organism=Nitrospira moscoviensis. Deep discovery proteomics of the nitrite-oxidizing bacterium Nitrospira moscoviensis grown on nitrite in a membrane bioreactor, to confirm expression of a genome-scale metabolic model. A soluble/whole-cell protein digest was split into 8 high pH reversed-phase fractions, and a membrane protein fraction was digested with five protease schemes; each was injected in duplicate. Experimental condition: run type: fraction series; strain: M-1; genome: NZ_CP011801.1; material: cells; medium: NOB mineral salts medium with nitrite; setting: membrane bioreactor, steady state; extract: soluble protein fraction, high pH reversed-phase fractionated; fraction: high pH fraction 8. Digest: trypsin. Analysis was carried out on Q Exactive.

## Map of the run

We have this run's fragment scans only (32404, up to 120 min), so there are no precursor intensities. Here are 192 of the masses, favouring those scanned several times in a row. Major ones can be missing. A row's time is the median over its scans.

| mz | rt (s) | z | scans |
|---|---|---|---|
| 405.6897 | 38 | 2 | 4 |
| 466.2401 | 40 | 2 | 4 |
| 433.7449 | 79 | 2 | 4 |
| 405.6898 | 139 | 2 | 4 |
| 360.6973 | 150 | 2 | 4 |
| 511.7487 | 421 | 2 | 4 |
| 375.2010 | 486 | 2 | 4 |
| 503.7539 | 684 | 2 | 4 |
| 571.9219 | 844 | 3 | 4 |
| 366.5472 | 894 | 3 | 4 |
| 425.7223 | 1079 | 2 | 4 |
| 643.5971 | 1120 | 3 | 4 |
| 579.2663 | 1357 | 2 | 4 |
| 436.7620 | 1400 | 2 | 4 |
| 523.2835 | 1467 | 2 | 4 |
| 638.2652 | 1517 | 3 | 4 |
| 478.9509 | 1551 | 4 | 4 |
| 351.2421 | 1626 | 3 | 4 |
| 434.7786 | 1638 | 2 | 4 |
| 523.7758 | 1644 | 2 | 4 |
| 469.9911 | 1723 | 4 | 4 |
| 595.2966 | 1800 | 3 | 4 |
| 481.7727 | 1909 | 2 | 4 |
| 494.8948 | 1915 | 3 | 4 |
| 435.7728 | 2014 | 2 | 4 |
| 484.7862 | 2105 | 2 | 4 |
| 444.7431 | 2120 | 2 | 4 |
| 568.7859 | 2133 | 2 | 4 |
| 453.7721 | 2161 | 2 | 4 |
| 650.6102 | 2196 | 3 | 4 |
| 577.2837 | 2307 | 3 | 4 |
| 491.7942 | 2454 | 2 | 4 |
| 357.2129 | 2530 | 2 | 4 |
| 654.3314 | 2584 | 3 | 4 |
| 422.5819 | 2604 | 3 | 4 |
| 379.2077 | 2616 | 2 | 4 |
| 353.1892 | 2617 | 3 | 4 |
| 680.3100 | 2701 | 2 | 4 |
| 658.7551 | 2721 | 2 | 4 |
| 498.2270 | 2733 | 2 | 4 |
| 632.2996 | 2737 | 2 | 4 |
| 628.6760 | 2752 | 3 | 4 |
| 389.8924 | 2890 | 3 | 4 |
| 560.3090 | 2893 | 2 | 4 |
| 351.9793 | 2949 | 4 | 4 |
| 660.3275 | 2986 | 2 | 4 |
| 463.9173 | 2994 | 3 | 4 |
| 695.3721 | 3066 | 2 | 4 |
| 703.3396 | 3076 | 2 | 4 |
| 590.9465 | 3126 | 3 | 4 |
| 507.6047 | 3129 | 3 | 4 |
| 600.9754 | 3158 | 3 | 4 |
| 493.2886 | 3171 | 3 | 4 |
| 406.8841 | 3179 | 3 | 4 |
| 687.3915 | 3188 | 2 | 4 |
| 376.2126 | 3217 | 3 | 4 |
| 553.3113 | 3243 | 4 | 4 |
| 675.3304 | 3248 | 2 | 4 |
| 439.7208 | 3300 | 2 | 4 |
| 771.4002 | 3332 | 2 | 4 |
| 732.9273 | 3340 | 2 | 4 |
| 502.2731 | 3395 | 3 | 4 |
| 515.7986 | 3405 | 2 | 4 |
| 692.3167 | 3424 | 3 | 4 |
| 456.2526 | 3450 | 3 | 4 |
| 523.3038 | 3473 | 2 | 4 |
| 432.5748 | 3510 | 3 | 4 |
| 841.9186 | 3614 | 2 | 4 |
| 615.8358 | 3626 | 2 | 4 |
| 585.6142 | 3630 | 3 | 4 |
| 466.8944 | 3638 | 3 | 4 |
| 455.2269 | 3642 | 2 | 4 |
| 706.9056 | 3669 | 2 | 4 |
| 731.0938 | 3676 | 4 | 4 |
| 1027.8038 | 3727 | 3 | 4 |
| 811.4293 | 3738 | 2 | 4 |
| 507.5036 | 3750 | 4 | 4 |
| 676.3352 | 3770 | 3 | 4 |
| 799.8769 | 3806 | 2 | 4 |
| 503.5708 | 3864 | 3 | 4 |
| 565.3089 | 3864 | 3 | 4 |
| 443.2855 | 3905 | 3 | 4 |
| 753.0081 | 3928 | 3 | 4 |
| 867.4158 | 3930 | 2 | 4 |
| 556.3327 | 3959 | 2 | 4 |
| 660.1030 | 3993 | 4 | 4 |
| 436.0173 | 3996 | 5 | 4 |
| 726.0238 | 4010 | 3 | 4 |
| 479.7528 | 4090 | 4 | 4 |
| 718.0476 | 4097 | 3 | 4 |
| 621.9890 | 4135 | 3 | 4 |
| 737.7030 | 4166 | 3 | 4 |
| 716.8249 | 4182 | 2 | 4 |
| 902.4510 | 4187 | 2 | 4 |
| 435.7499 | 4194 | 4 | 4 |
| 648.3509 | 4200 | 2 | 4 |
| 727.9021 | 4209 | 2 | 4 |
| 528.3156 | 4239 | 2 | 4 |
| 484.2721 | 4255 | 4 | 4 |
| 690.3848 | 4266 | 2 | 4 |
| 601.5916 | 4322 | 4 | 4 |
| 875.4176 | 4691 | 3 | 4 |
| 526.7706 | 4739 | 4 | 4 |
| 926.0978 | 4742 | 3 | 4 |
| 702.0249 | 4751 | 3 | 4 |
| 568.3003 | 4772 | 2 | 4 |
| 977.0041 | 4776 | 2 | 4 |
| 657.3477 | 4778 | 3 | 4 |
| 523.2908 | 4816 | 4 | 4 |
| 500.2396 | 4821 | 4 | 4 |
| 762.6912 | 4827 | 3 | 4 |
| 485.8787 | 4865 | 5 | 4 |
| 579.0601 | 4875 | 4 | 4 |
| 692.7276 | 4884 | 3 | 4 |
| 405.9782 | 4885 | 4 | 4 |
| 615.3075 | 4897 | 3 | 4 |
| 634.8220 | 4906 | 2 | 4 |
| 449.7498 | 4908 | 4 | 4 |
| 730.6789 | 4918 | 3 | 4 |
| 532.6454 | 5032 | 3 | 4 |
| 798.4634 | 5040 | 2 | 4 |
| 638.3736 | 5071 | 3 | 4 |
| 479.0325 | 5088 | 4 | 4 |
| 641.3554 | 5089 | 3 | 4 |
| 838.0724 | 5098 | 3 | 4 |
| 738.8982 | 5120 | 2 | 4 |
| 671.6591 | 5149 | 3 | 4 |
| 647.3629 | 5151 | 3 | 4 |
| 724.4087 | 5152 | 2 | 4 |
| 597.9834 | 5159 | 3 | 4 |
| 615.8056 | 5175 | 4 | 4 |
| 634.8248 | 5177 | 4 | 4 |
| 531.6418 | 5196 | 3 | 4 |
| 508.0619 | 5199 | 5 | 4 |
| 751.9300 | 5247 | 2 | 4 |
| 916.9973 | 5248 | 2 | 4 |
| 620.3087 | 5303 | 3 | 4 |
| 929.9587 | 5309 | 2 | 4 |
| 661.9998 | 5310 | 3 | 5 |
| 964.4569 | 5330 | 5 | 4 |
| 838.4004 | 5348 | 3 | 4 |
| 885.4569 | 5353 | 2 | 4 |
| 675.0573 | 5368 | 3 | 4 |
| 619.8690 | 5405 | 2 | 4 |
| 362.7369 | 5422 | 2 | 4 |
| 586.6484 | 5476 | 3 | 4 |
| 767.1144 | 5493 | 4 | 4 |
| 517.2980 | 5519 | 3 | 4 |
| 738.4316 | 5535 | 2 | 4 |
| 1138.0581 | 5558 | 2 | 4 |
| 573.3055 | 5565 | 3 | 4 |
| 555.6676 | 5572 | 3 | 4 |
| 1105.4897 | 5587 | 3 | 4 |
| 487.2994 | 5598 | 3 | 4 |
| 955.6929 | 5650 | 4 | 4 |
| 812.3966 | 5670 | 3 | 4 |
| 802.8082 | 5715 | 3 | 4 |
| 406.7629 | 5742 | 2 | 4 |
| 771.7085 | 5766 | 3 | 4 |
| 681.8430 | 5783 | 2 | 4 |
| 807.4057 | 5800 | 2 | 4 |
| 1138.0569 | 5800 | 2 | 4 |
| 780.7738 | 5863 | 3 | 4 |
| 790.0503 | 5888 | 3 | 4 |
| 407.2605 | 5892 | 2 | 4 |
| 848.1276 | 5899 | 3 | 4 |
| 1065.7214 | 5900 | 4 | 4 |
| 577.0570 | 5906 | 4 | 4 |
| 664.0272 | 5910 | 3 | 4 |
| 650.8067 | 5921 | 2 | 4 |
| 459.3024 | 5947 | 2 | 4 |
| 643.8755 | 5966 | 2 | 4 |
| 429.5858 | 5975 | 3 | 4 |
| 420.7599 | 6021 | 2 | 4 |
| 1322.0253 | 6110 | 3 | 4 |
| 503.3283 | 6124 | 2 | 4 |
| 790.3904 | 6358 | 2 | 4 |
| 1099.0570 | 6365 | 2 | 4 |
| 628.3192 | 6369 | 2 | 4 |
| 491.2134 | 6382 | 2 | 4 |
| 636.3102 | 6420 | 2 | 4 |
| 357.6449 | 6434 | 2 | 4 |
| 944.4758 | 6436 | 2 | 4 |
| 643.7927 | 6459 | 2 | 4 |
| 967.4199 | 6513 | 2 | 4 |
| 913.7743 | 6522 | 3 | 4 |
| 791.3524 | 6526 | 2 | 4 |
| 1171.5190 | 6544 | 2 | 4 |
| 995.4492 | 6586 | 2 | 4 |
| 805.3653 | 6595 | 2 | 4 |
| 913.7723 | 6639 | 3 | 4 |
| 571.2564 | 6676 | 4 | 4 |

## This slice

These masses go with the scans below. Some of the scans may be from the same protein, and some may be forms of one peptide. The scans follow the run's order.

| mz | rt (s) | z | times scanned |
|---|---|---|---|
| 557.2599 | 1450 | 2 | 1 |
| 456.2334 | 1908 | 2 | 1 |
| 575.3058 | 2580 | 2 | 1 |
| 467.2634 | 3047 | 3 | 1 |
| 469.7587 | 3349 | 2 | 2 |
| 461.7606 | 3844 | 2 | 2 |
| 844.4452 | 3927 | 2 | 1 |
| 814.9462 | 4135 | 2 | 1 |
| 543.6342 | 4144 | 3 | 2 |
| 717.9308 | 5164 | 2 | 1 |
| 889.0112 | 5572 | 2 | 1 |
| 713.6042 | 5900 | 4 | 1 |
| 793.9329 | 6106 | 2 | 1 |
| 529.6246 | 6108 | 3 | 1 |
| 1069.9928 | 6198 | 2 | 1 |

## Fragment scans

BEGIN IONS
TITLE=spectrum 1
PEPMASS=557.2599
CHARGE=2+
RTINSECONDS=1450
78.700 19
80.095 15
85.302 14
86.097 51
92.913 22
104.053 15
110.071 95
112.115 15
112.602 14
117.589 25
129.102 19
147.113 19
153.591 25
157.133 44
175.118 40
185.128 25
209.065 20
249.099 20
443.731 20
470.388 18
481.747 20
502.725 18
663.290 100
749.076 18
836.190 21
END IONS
Proposed peptide: ALEHPEMMR
Estimated confidence: 0.90
Fragment annotation: 663.29 -> y5+; 110.07 -> Imm-H; 86.10 -> Imm-L/I; 157.13 -> a2+; 175.12 -> y1+; 185.13 -> b2+; 104.05 -> Imm-M

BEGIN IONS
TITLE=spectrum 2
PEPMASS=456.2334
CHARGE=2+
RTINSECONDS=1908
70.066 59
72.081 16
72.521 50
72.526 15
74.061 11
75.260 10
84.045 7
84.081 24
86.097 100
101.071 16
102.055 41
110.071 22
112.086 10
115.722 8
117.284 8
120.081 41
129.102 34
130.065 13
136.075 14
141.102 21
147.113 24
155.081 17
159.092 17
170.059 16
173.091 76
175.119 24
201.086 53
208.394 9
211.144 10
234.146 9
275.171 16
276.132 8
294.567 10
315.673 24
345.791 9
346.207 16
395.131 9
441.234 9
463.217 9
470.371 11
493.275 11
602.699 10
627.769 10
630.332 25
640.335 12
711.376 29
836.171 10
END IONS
Proposed peptide: AEAFFAGAK
Estimated confidence: 0.99
Fragment annotation: 173.09 -> a2+; 201.09 -> b2+; 120.08 -> Imm-F; 102.06 -> Imm-E; 129.10 -> y1-H2O+; 711.38 -> y7+; 84.08 -> Imm-K-NH3; 147.11 -> y1+; 346.21 -> y4+; 275.17 -> y3+; 640.34 -> y6+; 493.28 -> y5+; 276.13 -> internal FAG; 84.05 -> Imm-E-H2O

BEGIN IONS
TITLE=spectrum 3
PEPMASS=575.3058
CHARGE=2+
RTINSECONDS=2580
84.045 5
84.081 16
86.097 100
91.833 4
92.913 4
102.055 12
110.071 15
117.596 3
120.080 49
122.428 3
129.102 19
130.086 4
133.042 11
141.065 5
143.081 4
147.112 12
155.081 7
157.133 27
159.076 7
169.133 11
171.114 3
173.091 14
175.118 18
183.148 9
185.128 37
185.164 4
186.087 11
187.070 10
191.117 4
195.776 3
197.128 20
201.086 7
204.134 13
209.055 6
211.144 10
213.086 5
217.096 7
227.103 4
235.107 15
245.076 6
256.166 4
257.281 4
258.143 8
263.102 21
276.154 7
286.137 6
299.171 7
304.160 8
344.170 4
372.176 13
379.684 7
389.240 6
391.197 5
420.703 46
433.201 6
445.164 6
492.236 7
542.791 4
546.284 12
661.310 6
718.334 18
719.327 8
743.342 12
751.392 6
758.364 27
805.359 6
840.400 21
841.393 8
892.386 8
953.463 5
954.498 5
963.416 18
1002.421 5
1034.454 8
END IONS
Proposed peptide: VPLPPNMPER
Estimated confidence: 0.95
Fragment annotation: 86.10 -> Imm-L/I; 420.70 -> y7++; 840.40 -> y7+; 197.13 -> b2+; 175.12 -> y1+; 372.18 -> y6++; 102.06 -> Imm-E; 743.34 -> y6+; 169.13 -> a2+; 304.16 -> y2+; 84.05 -> Imm-E-H2O
Further peaks fit a co-eluting peptide: FDEPDLEER [z=2] - 263.10 -> b2+; 433.20 -> y3+; 546.28 -> y4+; 661.31 -> y5+; 758.36 -> y6+

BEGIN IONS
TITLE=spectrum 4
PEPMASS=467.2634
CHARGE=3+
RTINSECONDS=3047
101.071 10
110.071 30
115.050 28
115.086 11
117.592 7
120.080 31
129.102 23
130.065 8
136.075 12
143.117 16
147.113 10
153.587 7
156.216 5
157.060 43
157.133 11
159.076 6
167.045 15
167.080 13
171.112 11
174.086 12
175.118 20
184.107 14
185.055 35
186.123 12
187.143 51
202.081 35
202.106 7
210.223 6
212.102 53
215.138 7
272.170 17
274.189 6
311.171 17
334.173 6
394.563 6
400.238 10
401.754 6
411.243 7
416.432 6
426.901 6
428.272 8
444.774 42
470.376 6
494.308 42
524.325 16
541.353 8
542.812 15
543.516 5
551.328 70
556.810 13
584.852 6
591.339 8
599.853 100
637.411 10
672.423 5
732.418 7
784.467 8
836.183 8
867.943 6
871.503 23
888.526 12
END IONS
Proposed peptide: SNPNVSFLLRPR
Estimated confidence: 0.99
Fragment annotation: 599.85 -> y10++; 551.33 -> y9++; 212.10 -> internal NP; 494.31 -> y8++; 444.77 -> y7++; 202.08 -> b2+; 185.06 -> b2-NH3+; 120.08 -> Imm-F; 871.50 -> y7-NH3+; 175.12 -> y1+; 272.17 -> y2+; 311.17 -> internal PNV; 524.33 -> y4-NH3+; 542.81 -> y9-NH3++; 184.11 -> internal NP-CO; 888.53 -> y7+; 174.09 -> a2+; 637.41 -> y5-NH3+; 400.24 -> y10+++; 541.35 -> y4+; 591.34 -> y10-NH3++; 428.27 -> y3+; 411.24 -> y3-NH3+; 334.17 -> internal VSF

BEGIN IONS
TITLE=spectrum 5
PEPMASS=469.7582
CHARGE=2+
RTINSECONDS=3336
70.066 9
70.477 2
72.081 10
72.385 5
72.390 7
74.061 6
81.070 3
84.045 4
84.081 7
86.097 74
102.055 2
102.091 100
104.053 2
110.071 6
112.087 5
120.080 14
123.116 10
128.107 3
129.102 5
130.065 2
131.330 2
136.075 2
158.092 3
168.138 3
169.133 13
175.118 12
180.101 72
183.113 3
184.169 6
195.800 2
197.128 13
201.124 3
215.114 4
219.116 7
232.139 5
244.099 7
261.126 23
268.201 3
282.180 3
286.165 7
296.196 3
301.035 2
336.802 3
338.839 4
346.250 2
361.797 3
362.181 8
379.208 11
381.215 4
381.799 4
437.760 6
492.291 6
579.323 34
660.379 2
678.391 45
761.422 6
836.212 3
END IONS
Proposed peptide: LM[+15.9949]VSIFGR
Estimated confidence: 0.99
Fragment annotation: 86.10 -> Imm-L/I; 678.39 -> y6+; 579.32 -> y5+; 261.13 -> b2+; 120.08 -> Imm-F; 197.13 -> b2-CH4SO+; 175.12 -> y1+; 379.21 -> y3+; 72.08 -> Imm-V; 362.18 -> y3-NH3+; 437.76 -> precursor-CH4SO++; 492.29 -> y4+; 112.09 -> Imm-R-NH3; 232.14 -> y2+; 215.11 -> y2-NH3+; 183.11 -> internal SI-H2O; 158.09 -> y1-NH3+; 201.12 -> internal SI; 296.20 -> b3-CH4SO+; 660.38 -> y6-H2O+; 104.05 -> Imm-M

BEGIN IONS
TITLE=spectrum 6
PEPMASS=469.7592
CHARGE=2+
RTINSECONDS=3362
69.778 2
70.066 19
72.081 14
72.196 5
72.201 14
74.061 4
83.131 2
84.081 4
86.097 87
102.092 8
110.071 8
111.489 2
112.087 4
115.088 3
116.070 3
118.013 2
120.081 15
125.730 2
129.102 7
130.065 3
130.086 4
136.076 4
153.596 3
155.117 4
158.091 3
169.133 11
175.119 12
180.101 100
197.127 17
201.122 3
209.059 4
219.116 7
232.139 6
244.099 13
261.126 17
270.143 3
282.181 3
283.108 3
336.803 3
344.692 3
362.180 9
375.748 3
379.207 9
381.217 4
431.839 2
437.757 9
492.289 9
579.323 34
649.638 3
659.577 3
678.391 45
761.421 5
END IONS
The same precursor as scan 5 and at about the same time. The peaks in common include scan 5's b2+, y1+, y2+, y3+, y4+, y5+ and y6+.
Proposed peptide: LM[+15.9949]VSIFGR
Estimated confidence: 0.99
Fragment annotation: 86.10 -> Imm-L/I; 678.39 -> y6+; 579.32 -> y5+; 197.13 -> b2-CH4SO+; 261.13 -> b2+; 120.08 -> Imm-F; 72.08 -> Imm-V; 175.12 -> y1+; 492.29 -> y4+; 379.21 -> y3+; 437.76 -> precursor-CH4SO++; 362.18 -> y3-NH3+; 232.14 -> y2+; 112.09 -> Imm-R-NH3; 201.12 -> internal SI; 158.09 -> y1-NH3+

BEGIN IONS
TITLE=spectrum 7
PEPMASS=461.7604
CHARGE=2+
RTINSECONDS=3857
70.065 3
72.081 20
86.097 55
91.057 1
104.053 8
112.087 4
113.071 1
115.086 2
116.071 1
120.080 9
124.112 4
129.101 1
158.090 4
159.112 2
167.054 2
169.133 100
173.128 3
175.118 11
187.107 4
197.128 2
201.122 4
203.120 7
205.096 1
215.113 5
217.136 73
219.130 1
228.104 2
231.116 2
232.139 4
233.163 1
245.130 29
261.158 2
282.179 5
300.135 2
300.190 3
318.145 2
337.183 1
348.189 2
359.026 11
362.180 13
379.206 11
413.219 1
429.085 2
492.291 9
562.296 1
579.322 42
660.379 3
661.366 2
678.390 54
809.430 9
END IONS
Compared with scan 5, this peptide measures about 16.00 Da lighter. Recurring here: that scan's y1+, y2+, y3+, y4+, y5+ and y6+. Moved by the same mass: scan 5's b2+ to 245.13.
Proposed peptide: LMVSIFGR
Estimated confidence: 0.99
Fragment annotation: 217.14 -> a2+; 86.10 -> Imm-L/I; 678.39 -> y6+; 579.32 -> y5+; 245.13 -> b2+; 72.08 -> Imm-V; 362.18 -> y3-NH3+; 175.12 -> y1+; 379.21 -> y3+; 492.29 -> y4+; 120.08 -> Imm-F; 809.43 -> y7+; 104.05 -> Imm-M; 203.12 -> internal MV-CO; 282.18 -> internal VSI-H2O; 215.11 -> y2-NH3+; 158.09 -> y1-NH3+; 187.11 -> internal VS; 201.12 -> internal SI; 232.14 -> y2+; 112.09 -> Imm-R-NH3; 660.38 -> y6-H2O+; 300.19 -> internal VSI; 173.13 -> internal SI-CO; 159.11 -> internal VS-CO; 231.12 -> internal MV; 300.14 -> internal MVS-H2O; 348.19 -> internal SIF; 318.15 -> internal MVS; 261.16 -> internal IF; 661.37 -> y6-NH3+; 233.16 -> internal IF-CO; 562.30 -> y5-NH3+; 205.10 -> internal FG; 413.22 -> b4-H2O+

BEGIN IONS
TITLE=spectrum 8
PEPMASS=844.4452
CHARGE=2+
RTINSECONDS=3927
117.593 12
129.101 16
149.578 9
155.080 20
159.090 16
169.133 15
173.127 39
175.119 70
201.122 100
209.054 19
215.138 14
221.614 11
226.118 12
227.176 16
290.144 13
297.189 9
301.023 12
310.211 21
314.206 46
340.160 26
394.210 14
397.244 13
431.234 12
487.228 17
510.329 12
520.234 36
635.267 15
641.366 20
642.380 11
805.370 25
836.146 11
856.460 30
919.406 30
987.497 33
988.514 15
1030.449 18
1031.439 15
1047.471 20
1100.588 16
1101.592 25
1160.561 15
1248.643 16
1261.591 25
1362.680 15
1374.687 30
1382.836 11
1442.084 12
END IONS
Proposed peptide: TVILTLQNGIDTEDR
Estimated confidence: 0.99
Fragment annotation: 201.12 -> b2+; 175.12 -> y1+; 314.21 -> b3+; 173.13 -> a2+; 520.23 -> y4+; 919.41 -> y8+; 1374.69 -> y12+; 805.37 -> y7+; 1261.59 -> y11+; 1047.47 -> y9+; 1030.45 -> y9-NH3+; 227.18 -> internal IL; 1160.56 -> y10+; 635.27 -> y5+; 215.14 -> internal LT; 290.14 -> y2+; 510.33 -> b5-H2O+
Further peaks fit a co-eluting peptide: VPGANFLMSQPIQQR [z=2] - 431.23 -> y3+; 641.37 -> y5+; 856.46 -> y7+; 987.50 -> y8+; 1100.59 -> y9+

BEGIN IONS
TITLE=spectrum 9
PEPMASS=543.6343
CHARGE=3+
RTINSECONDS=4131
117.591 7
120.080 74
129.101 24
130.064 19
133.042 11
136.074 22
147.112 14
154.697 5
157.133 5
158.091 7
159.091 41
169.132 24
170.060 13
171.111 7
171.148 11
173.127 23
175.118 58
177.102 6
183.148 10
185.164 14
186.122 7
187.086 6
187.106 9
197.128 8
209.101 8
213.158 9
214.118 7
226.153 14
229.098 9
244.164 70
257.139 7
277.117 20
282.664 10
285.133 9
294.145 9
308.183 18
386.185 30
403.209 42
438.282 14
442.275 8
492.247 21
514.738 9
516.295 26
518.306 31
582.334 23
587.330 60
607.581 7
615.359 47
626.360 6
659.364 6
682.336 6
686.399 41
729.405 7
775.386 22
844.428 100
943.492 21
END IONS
Proposed peptide: RLPASGFDVVALPMR
Estimated confidence: 0.99
Fragment annotation: 844.43 -> b8+; 120.08 -> Imm-F; 587.33 -> y5+; 175.12 -> y1+; 403.21 -> y3+; 686.40 -> y6+; 386.19 -> y3-NH3+; 516.30 -> y4+; 582.33 -> b6+; 943.49 -> b9+; 438.28 -> b4+; 282.66 -> b6-H2O++; 229.10 -> internal PM; 171.11 -> internal VA; 729.41 -> b7+; 158.09 -> y1-NH3+

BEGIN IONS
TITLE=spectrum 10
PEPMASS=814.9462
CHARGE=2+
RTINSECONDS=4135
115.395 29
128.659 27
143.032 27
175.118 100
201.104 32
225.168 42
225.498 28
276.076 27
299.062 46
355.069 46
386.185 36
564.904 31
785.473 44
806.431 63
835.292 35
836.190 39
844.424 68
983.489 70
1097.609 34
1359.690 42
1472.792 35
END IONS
Proposed peptide: RLPASGFDVVALPMR
Estimated confidence: 0.90
Fragment annotation: 175.12 -> y1+; 844.42 -> b8+; 806.43 -> precursor-NH3++; 785.47 -> y7+; 1359.69 -> y13+; 386.19 -> y3-NH3+; 1472.79 -> y14+

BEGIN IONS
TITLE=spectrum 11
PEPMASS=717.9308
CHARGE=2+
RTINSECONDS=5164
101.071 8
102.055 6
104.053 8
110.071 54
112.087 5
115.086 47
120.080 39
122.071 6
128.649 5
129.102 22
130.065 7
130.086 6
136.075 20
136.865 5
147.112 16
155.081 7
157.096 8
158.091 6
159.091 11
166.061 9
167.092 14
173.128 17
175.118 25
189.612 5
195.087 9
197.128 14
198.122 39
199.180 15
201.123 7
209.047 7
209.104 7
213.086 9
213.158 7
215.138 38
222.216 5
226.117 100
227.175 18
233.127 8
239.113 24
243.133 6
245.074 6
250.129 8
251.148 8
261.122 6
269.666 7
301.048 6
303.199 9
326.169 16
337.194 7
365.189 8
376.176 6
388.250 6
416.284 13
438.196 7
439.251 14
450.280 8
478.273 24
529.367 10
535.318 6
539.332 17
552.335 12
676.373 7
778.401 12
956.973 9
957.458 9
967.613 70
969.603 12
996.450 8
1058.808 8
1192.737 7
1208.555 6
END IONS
Proposed peptide: ELPQPDLIILGVK
Estimated confidence: 0.99
Fragment annotation: 967.61 -> y9+; 215.14 -> a2+; 129.10 -> y1-H2O+; 539.33 -> y10-H2O++; 147.11 -> y1+; 416.28 -> y4+; 529.37 -> y5+; 303.20 -> y3+; 101.07 -> Imm-Q; 130.09 -> y1-NH3+; 243.13 -> b2+; 102.06 -> a1+

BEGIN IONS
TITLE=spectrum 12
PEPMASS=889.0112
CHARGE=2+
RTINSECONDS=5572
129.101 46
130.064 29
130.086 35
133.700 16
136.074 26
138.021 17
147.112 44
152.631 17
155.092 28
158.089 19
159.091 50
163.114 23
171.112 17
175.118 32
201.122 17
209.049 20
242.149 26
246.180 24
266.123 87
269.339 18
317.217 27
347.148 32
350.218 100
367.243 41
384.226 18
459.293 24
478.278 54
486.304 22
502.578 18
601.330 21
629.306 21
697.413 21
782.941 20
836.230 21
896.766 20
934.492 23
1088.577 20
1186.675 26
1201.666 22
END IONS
Proposed peptide: VIHQIVDEITAVAAAVK
Estimated confidence: 0.99
Fragment annotation: 350.22 -> b3+; 478.28 -> b4+; 129.10 -> y1-H2O+; 147.11 -> y1+; 130.09 -> y1-NH3+; 317.22 -> y3+; 1186.68 -> y12+; 242.15 -> internal AVA; 459.29 -> y5+; 246.18 -> y2+; 934.49 -> b8+; 1201.67 -> b11-H2O+; 601.33 -> b11-H2O++; 782.94 -> y15++

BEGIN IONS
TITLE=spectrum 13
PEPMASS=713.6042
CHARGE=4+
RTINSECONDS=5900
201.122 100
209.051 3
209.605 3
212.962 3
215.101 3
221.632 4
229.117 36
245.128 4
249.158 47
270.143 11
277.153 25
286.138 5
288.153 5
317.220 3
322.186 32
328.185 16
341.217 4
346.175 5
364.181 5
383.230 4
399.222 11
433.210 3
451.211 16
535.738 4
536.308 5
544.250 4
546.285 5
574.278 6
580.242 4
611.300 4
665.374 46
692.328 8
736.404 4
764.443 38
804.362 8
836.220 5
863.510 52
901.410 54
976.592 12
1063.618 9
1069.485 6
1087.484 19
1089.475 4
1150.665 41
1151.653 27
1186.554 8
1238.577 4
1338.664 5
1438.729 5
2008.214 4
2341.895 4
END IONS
Proposed peptide: DIVAVDLTHPFAADTVVWPTEHDFR
Estimated confidence: 0.90
Fragment annotation: 201.12 -> a2+; 901.41 -> y7+; 229.12 -> b2+; 322.19 -> y2+; 1087.48 -> y8+; 328.19 -> b3+; 451.21 -> y7++; 399.22 -> b4+; 1186.55 -> y9+; 804.36 -> y6+; 574.28 -> y4+; 1069.49 -> y8-H2O+; 286.14 -> internal AVD; 544.25 -> y8++; 535.74 -> y8-NH3++; 245.13 -> internal PF; 215.10 -> internal VD
Further peaks fit a co-eluting peptide: YLSSLVVPFFVR [z=2] - 277.15 -> b2+; 665.37 -> y5+; 764.44 -> y6+; 863.51 -> y7+; 976.59 -> y8+; 1063.62 -> y9+

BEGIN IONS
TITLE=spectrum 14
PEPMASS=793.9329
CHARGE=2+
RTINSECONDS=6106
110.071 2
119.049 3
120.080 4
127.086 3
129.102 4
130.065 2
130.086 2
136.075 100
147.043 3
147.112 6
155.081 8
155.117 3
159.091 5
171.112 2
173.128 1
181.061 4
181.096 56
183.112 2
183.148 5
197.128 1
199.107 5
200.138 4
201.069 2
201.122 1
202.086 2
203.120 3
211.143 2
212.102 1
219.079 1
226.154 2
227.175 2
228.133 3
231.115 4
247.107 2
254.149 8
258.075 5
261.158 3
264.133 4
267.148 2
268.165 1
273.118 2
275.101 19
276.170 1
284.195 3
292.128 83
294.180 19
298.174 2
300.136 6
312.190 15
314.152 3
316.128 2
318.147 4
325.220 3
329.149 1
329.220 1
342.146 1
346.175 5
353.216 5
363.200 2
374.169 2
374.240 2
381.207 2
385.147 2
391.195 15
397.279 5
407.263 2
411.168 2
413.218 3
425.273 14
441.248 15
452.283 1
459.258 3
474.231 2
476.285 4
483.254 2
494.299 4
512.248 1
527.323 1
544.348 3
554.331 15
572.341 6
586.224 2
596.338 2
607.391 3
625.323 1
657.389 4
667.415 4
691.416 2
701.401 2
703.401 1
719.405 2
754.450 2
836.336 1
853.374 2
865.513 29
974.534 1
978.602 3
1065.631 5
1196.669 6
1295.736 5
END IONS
Proposed peptide: YQVMSIPTILFFK
Estimated confidence: 0.99
Fragment annotation: 136.08 -> Imm-Y; 292.13 -> b2+; 181.10 -> internal PT-H2O; 865.51 -> y7+; 275.10 -> b2-NH3+; 294.18 -> y2+; 441.25 -> y3+; 312.19 -> internal IPT; 554.33 -> y4+; 391.20 -> b3+; 425.27 -> internal IPTI; 572.34 -> internal PTILF; 1196.67 -> y10+; 300.14 -> internal VMS-H2O; 147.11 -> y1+; 199.11 -> internal PT; 183.15 -> internal IP-CO; 1065.63 -> y9+; 1295.74 -> y11+; 129.10 -> y1-H2O+; 120.08 -> Imm-F; 264.13 -> a2+; 318.15 -> internal VMS; 667.42 -> y5+; 200.14 -> internal QV-CO; 231.12 -> internal VM; 261.16 -> internal LF; 203.12 -> internal VM-CO; 978.60 -> y8+; 228.13 -> internal QV; 211.14 -> internal IP; 130.09 -> y1-NH3+; 183.11 -> internal SI-H2O; 374.17 -> b3-NH3+; 227.18 -> internal IL; 719.41 -> internal PTILFF; 363.20 -> a3+; 374.24 -> internal ILF; 201.07 -> internal MS-H2O; 171.11 -> internal PT-CO; 298.17 -> internal SIP; 219.08 -> internal MS; 703.40 -> y12-H2O++; 173.13 -> internal SI-CO; 201.12 -> internal SI; 276.17 -> y2-H2O+

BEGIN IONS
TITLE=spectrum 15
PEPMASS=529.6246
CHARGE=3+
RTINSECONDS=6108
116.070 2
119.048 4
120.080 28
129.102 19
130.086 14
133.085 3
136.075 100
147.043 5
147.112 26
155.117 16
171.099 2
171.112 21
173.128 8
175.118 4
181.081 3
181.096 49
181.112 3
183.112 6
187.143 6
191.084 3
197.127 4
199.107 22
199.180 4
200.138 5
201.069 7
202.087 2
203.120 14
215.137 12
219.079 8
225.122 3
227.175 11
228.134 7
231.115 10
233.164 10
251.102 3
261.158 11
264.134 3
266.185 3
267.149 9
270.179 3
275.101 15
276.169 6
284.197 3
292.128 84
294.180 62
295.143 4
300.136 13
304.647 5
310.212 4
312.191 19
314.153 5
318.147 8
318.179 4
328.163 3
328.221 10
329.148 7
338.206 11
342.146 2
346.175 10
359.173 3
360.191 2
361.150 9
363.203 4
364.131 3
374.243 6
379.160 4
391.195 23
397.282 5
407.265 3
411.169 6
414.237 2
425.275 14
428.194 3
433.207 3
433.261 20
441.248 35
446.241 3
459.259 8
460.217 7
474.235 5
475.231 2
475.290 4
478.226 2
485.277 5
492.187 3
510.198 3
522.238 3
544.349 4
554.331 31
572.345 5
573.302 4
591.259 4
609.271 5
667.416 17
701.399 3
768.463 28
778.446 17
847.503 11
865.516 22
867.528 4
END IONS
The same neutral mass as scan 14, at another charge and at about the same time. The peaks in common include scan 14's b2+, b3+, y1+, y2+, y3+, y4+, y5+ and y7+.
Proposed peptide: YQVMSIPTILFFK
Estimated confidence: 0.99
Fragment annotation: 136.08 -> Imm-Y; 292.13 -> b2+; 294.18 -> y2+; 181.10 -> internal PT-H2O; 441.25 -> y3+; 554.33 -> y4+; 120.08 -> Imm-F; 768.46 -> y6+; 147.11 -> y1+; 391.20 -> b3+; 865.52 -> y7+; 199.11 -> internal PT; 171.11 -> internal PT-CO; 433.26 -> y7++; 129.10 -> y1-H2O+; 312.19 -> internal IPT; 667.42 -> y5+; 275.10 -> b2-NH3+; 203.12 -> internal VM-CO; 130.09 -> y1-NH3+; 425.28 -> internal IPTI; 300.14 -> internal VMS-H2O; 215.14 -> internal TI; 847.50 -> y7-H2O+; 227.18 -> internal IL; 261.16 -> internal LF; 328.22 -> internal TIL; 233.16 -> internal LF-CO; 231.12 -> internal VM; 267.15 -> internal FF-CO; 318.15 -> internal VMS; 219.08 -> internal MS; 201.07 -> internal MS-H2O; 228.13 -> internal QV; 374.24 -> internal ILF; 276.17 -> y2-H2O+; 187.14 -> internal TI-CO; 609.27 -> b5+; 572.35 -> internal PTILF; 200.14 -> internal QV-CO; 591.26 -> b5-H2O+; 199.18 -> internal IL-CO; 310.21 -> internal TIL-H2O; 197.13 -> internal TI-H2O; 295.14 -> internal FF; 475.29 -> internal TILF; 363.20 -> a3+; 522.24 -> b4+; 191.08 -> internal MS-CO; 264.13 -> a2+; 359.17 -> internal QVM

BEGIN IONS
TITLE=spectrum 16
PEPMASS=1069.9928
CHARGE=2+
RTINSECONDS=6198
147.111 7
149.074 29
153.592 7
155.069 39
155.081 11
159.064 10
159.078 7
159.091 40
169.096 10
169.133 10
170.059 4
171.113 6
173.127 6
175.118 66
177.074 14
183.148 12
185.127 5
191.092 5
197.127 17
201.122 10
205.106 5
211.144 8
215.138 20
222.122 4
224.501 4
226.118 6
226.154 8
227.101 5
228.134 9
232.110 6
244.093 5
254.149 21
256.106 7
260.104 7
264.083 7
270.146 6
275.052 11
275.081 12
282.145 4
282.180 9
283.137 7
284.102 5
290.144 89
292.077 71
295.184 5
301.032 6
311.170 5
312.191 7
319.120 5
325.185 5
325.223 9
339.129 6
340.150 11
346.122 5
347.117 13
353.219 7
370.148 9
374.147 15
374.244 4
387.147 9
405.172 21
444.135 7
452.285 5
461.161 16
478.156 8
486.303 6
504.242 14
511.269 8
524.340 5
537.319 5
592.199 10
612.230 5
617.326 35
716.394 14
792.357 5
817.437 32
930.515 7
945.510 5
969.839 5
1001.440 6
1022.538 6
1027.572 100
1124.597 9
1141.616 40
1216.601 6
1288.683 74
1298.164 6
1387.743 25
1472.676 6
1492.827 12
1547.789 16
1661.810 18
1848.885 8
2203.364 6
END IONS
Proposed peptide: MC[+57.0215]WNC[+57.0215]VFNPITVLVDDR
Estimated confidence: 0.99
Fragment annotation: 1027.57 -> y9+; 290.14 -> y2+; 1288.68 -> y11+; 292.08 -> b2+; 175.12 -> y1+; 159.09 -> Imm-W; 1141.62 -> y10+; 617.33 -> y5+; 817.44 -> y7+; 1387.74 -> y12+; 405.17 -> y3+; 215.14 -> internal IT; 1661.81 -> y14+; 197.13 -> internal IT-H2O; 461.16 -> internal C[+57.0215]WN; 1547.79 -> y13+; 374.15 -> internal NC[+57.0215]V; 716.39 -> y6+; 504.24 -> y4+; 347.12 -> internal C[+57.0215]W; 183.15 -> internal PI-CO; 275.08 -> internal NC[+57.0215]; 592.20 -> b4+; 201.12 -> internal TV; 1124.60 -> y10-NH3+; 211.14 -> internal PI; 478.16 -> b3+; 260.10 -> internal C[+57.0215]V; 312.19 -> internal PIT; 930.52 -> y8+; 264.08 -> a2+; 232.11 -> internal C[+57.0215]V-CO; 173.13 -> internal TV-CO; 325.19 -> internal NPI; 524.34 -> internal PITVL; 319.12 -> internal C[+57.0215]W-CO

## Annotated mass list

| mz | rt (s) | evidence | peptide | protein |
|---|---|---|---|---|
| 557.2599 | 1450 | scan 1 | ALEHPEMMR | 2-dehydropantoate 2-reductase (A0A0K2GDD7) |
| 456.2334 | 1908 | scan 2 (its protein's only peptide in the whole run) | AEAFFAGAK | Uncharacterized protein (A0A0K2G799) (rests on one peptide) |
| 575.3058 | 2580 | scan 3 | VPLPPNMPER | 2-dehydropantoate 2-reductase (A0A0K2GDD7) |
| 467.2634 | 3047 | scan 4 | SNPNVSFLLRPR | 2-dehydropantoate 2-reductase (A0A0K2GDD7) |
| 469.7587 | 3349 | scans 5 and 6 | LM[+15.9949]VSIFGR | nusG |
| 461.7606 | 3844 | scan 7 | LMVSIFGR | nusG |
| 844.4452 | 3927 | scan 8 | TVILTLQNGIDTEDR | 2-dehydropantoate 2-reductase (A0A0K2GDD7) |
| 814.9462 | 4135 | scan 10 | RLPASGFDVVALPMR | Putative cyclase (A0A0K2GCQ4) |
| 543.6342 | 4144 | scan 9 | RLPASGFDVVALPMR | Putative cyclase (A0A0K2GCQ4) |
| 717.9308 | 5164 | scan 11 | ELPQPDLIILGVK | 2-dehydropantoate 2-reductase (A0A0K2GDD7) |
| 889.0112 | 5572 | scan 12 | VIHQIVDEITAVAAAVK | 2-dehydropantoate 2-reductase (A0A0K2GDD7) |
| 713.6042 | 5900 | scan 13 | DIVAVDLTHPFAADTVVWPTEHDFR | Putative cyclase (A0A0K2GCQ4) |
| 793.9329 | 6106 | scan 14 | YQVMSIPTILFFK | trxA |
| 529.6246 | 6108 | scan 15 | YQVMSIPTILFFK | trxA |
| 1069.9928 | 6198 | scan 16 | MC[+57.0215]WNC[+57.0215]VFNPITVLVDDR | 2-dehydropantoate 2-reductase (A0A0K2GDD7) |

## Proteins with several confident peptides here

- Scans 1, 3, 4, 8, 11, 12 and 16: 7 peptides of 2-dehydropantoate 2-reductase (NITMOv2_2466, A0A0K2GDD7). These scans cover residues 23-34, 65-77, 96-110, 186-202 and 206-241 of its 450 residues.
- Scans 9, 10 and 13: 2 peptides of Putative cyclase (NITMOv2_2228, A0A0K2GCQ4). These scans cover residues 38-62 and 244-258 of its 276 residues.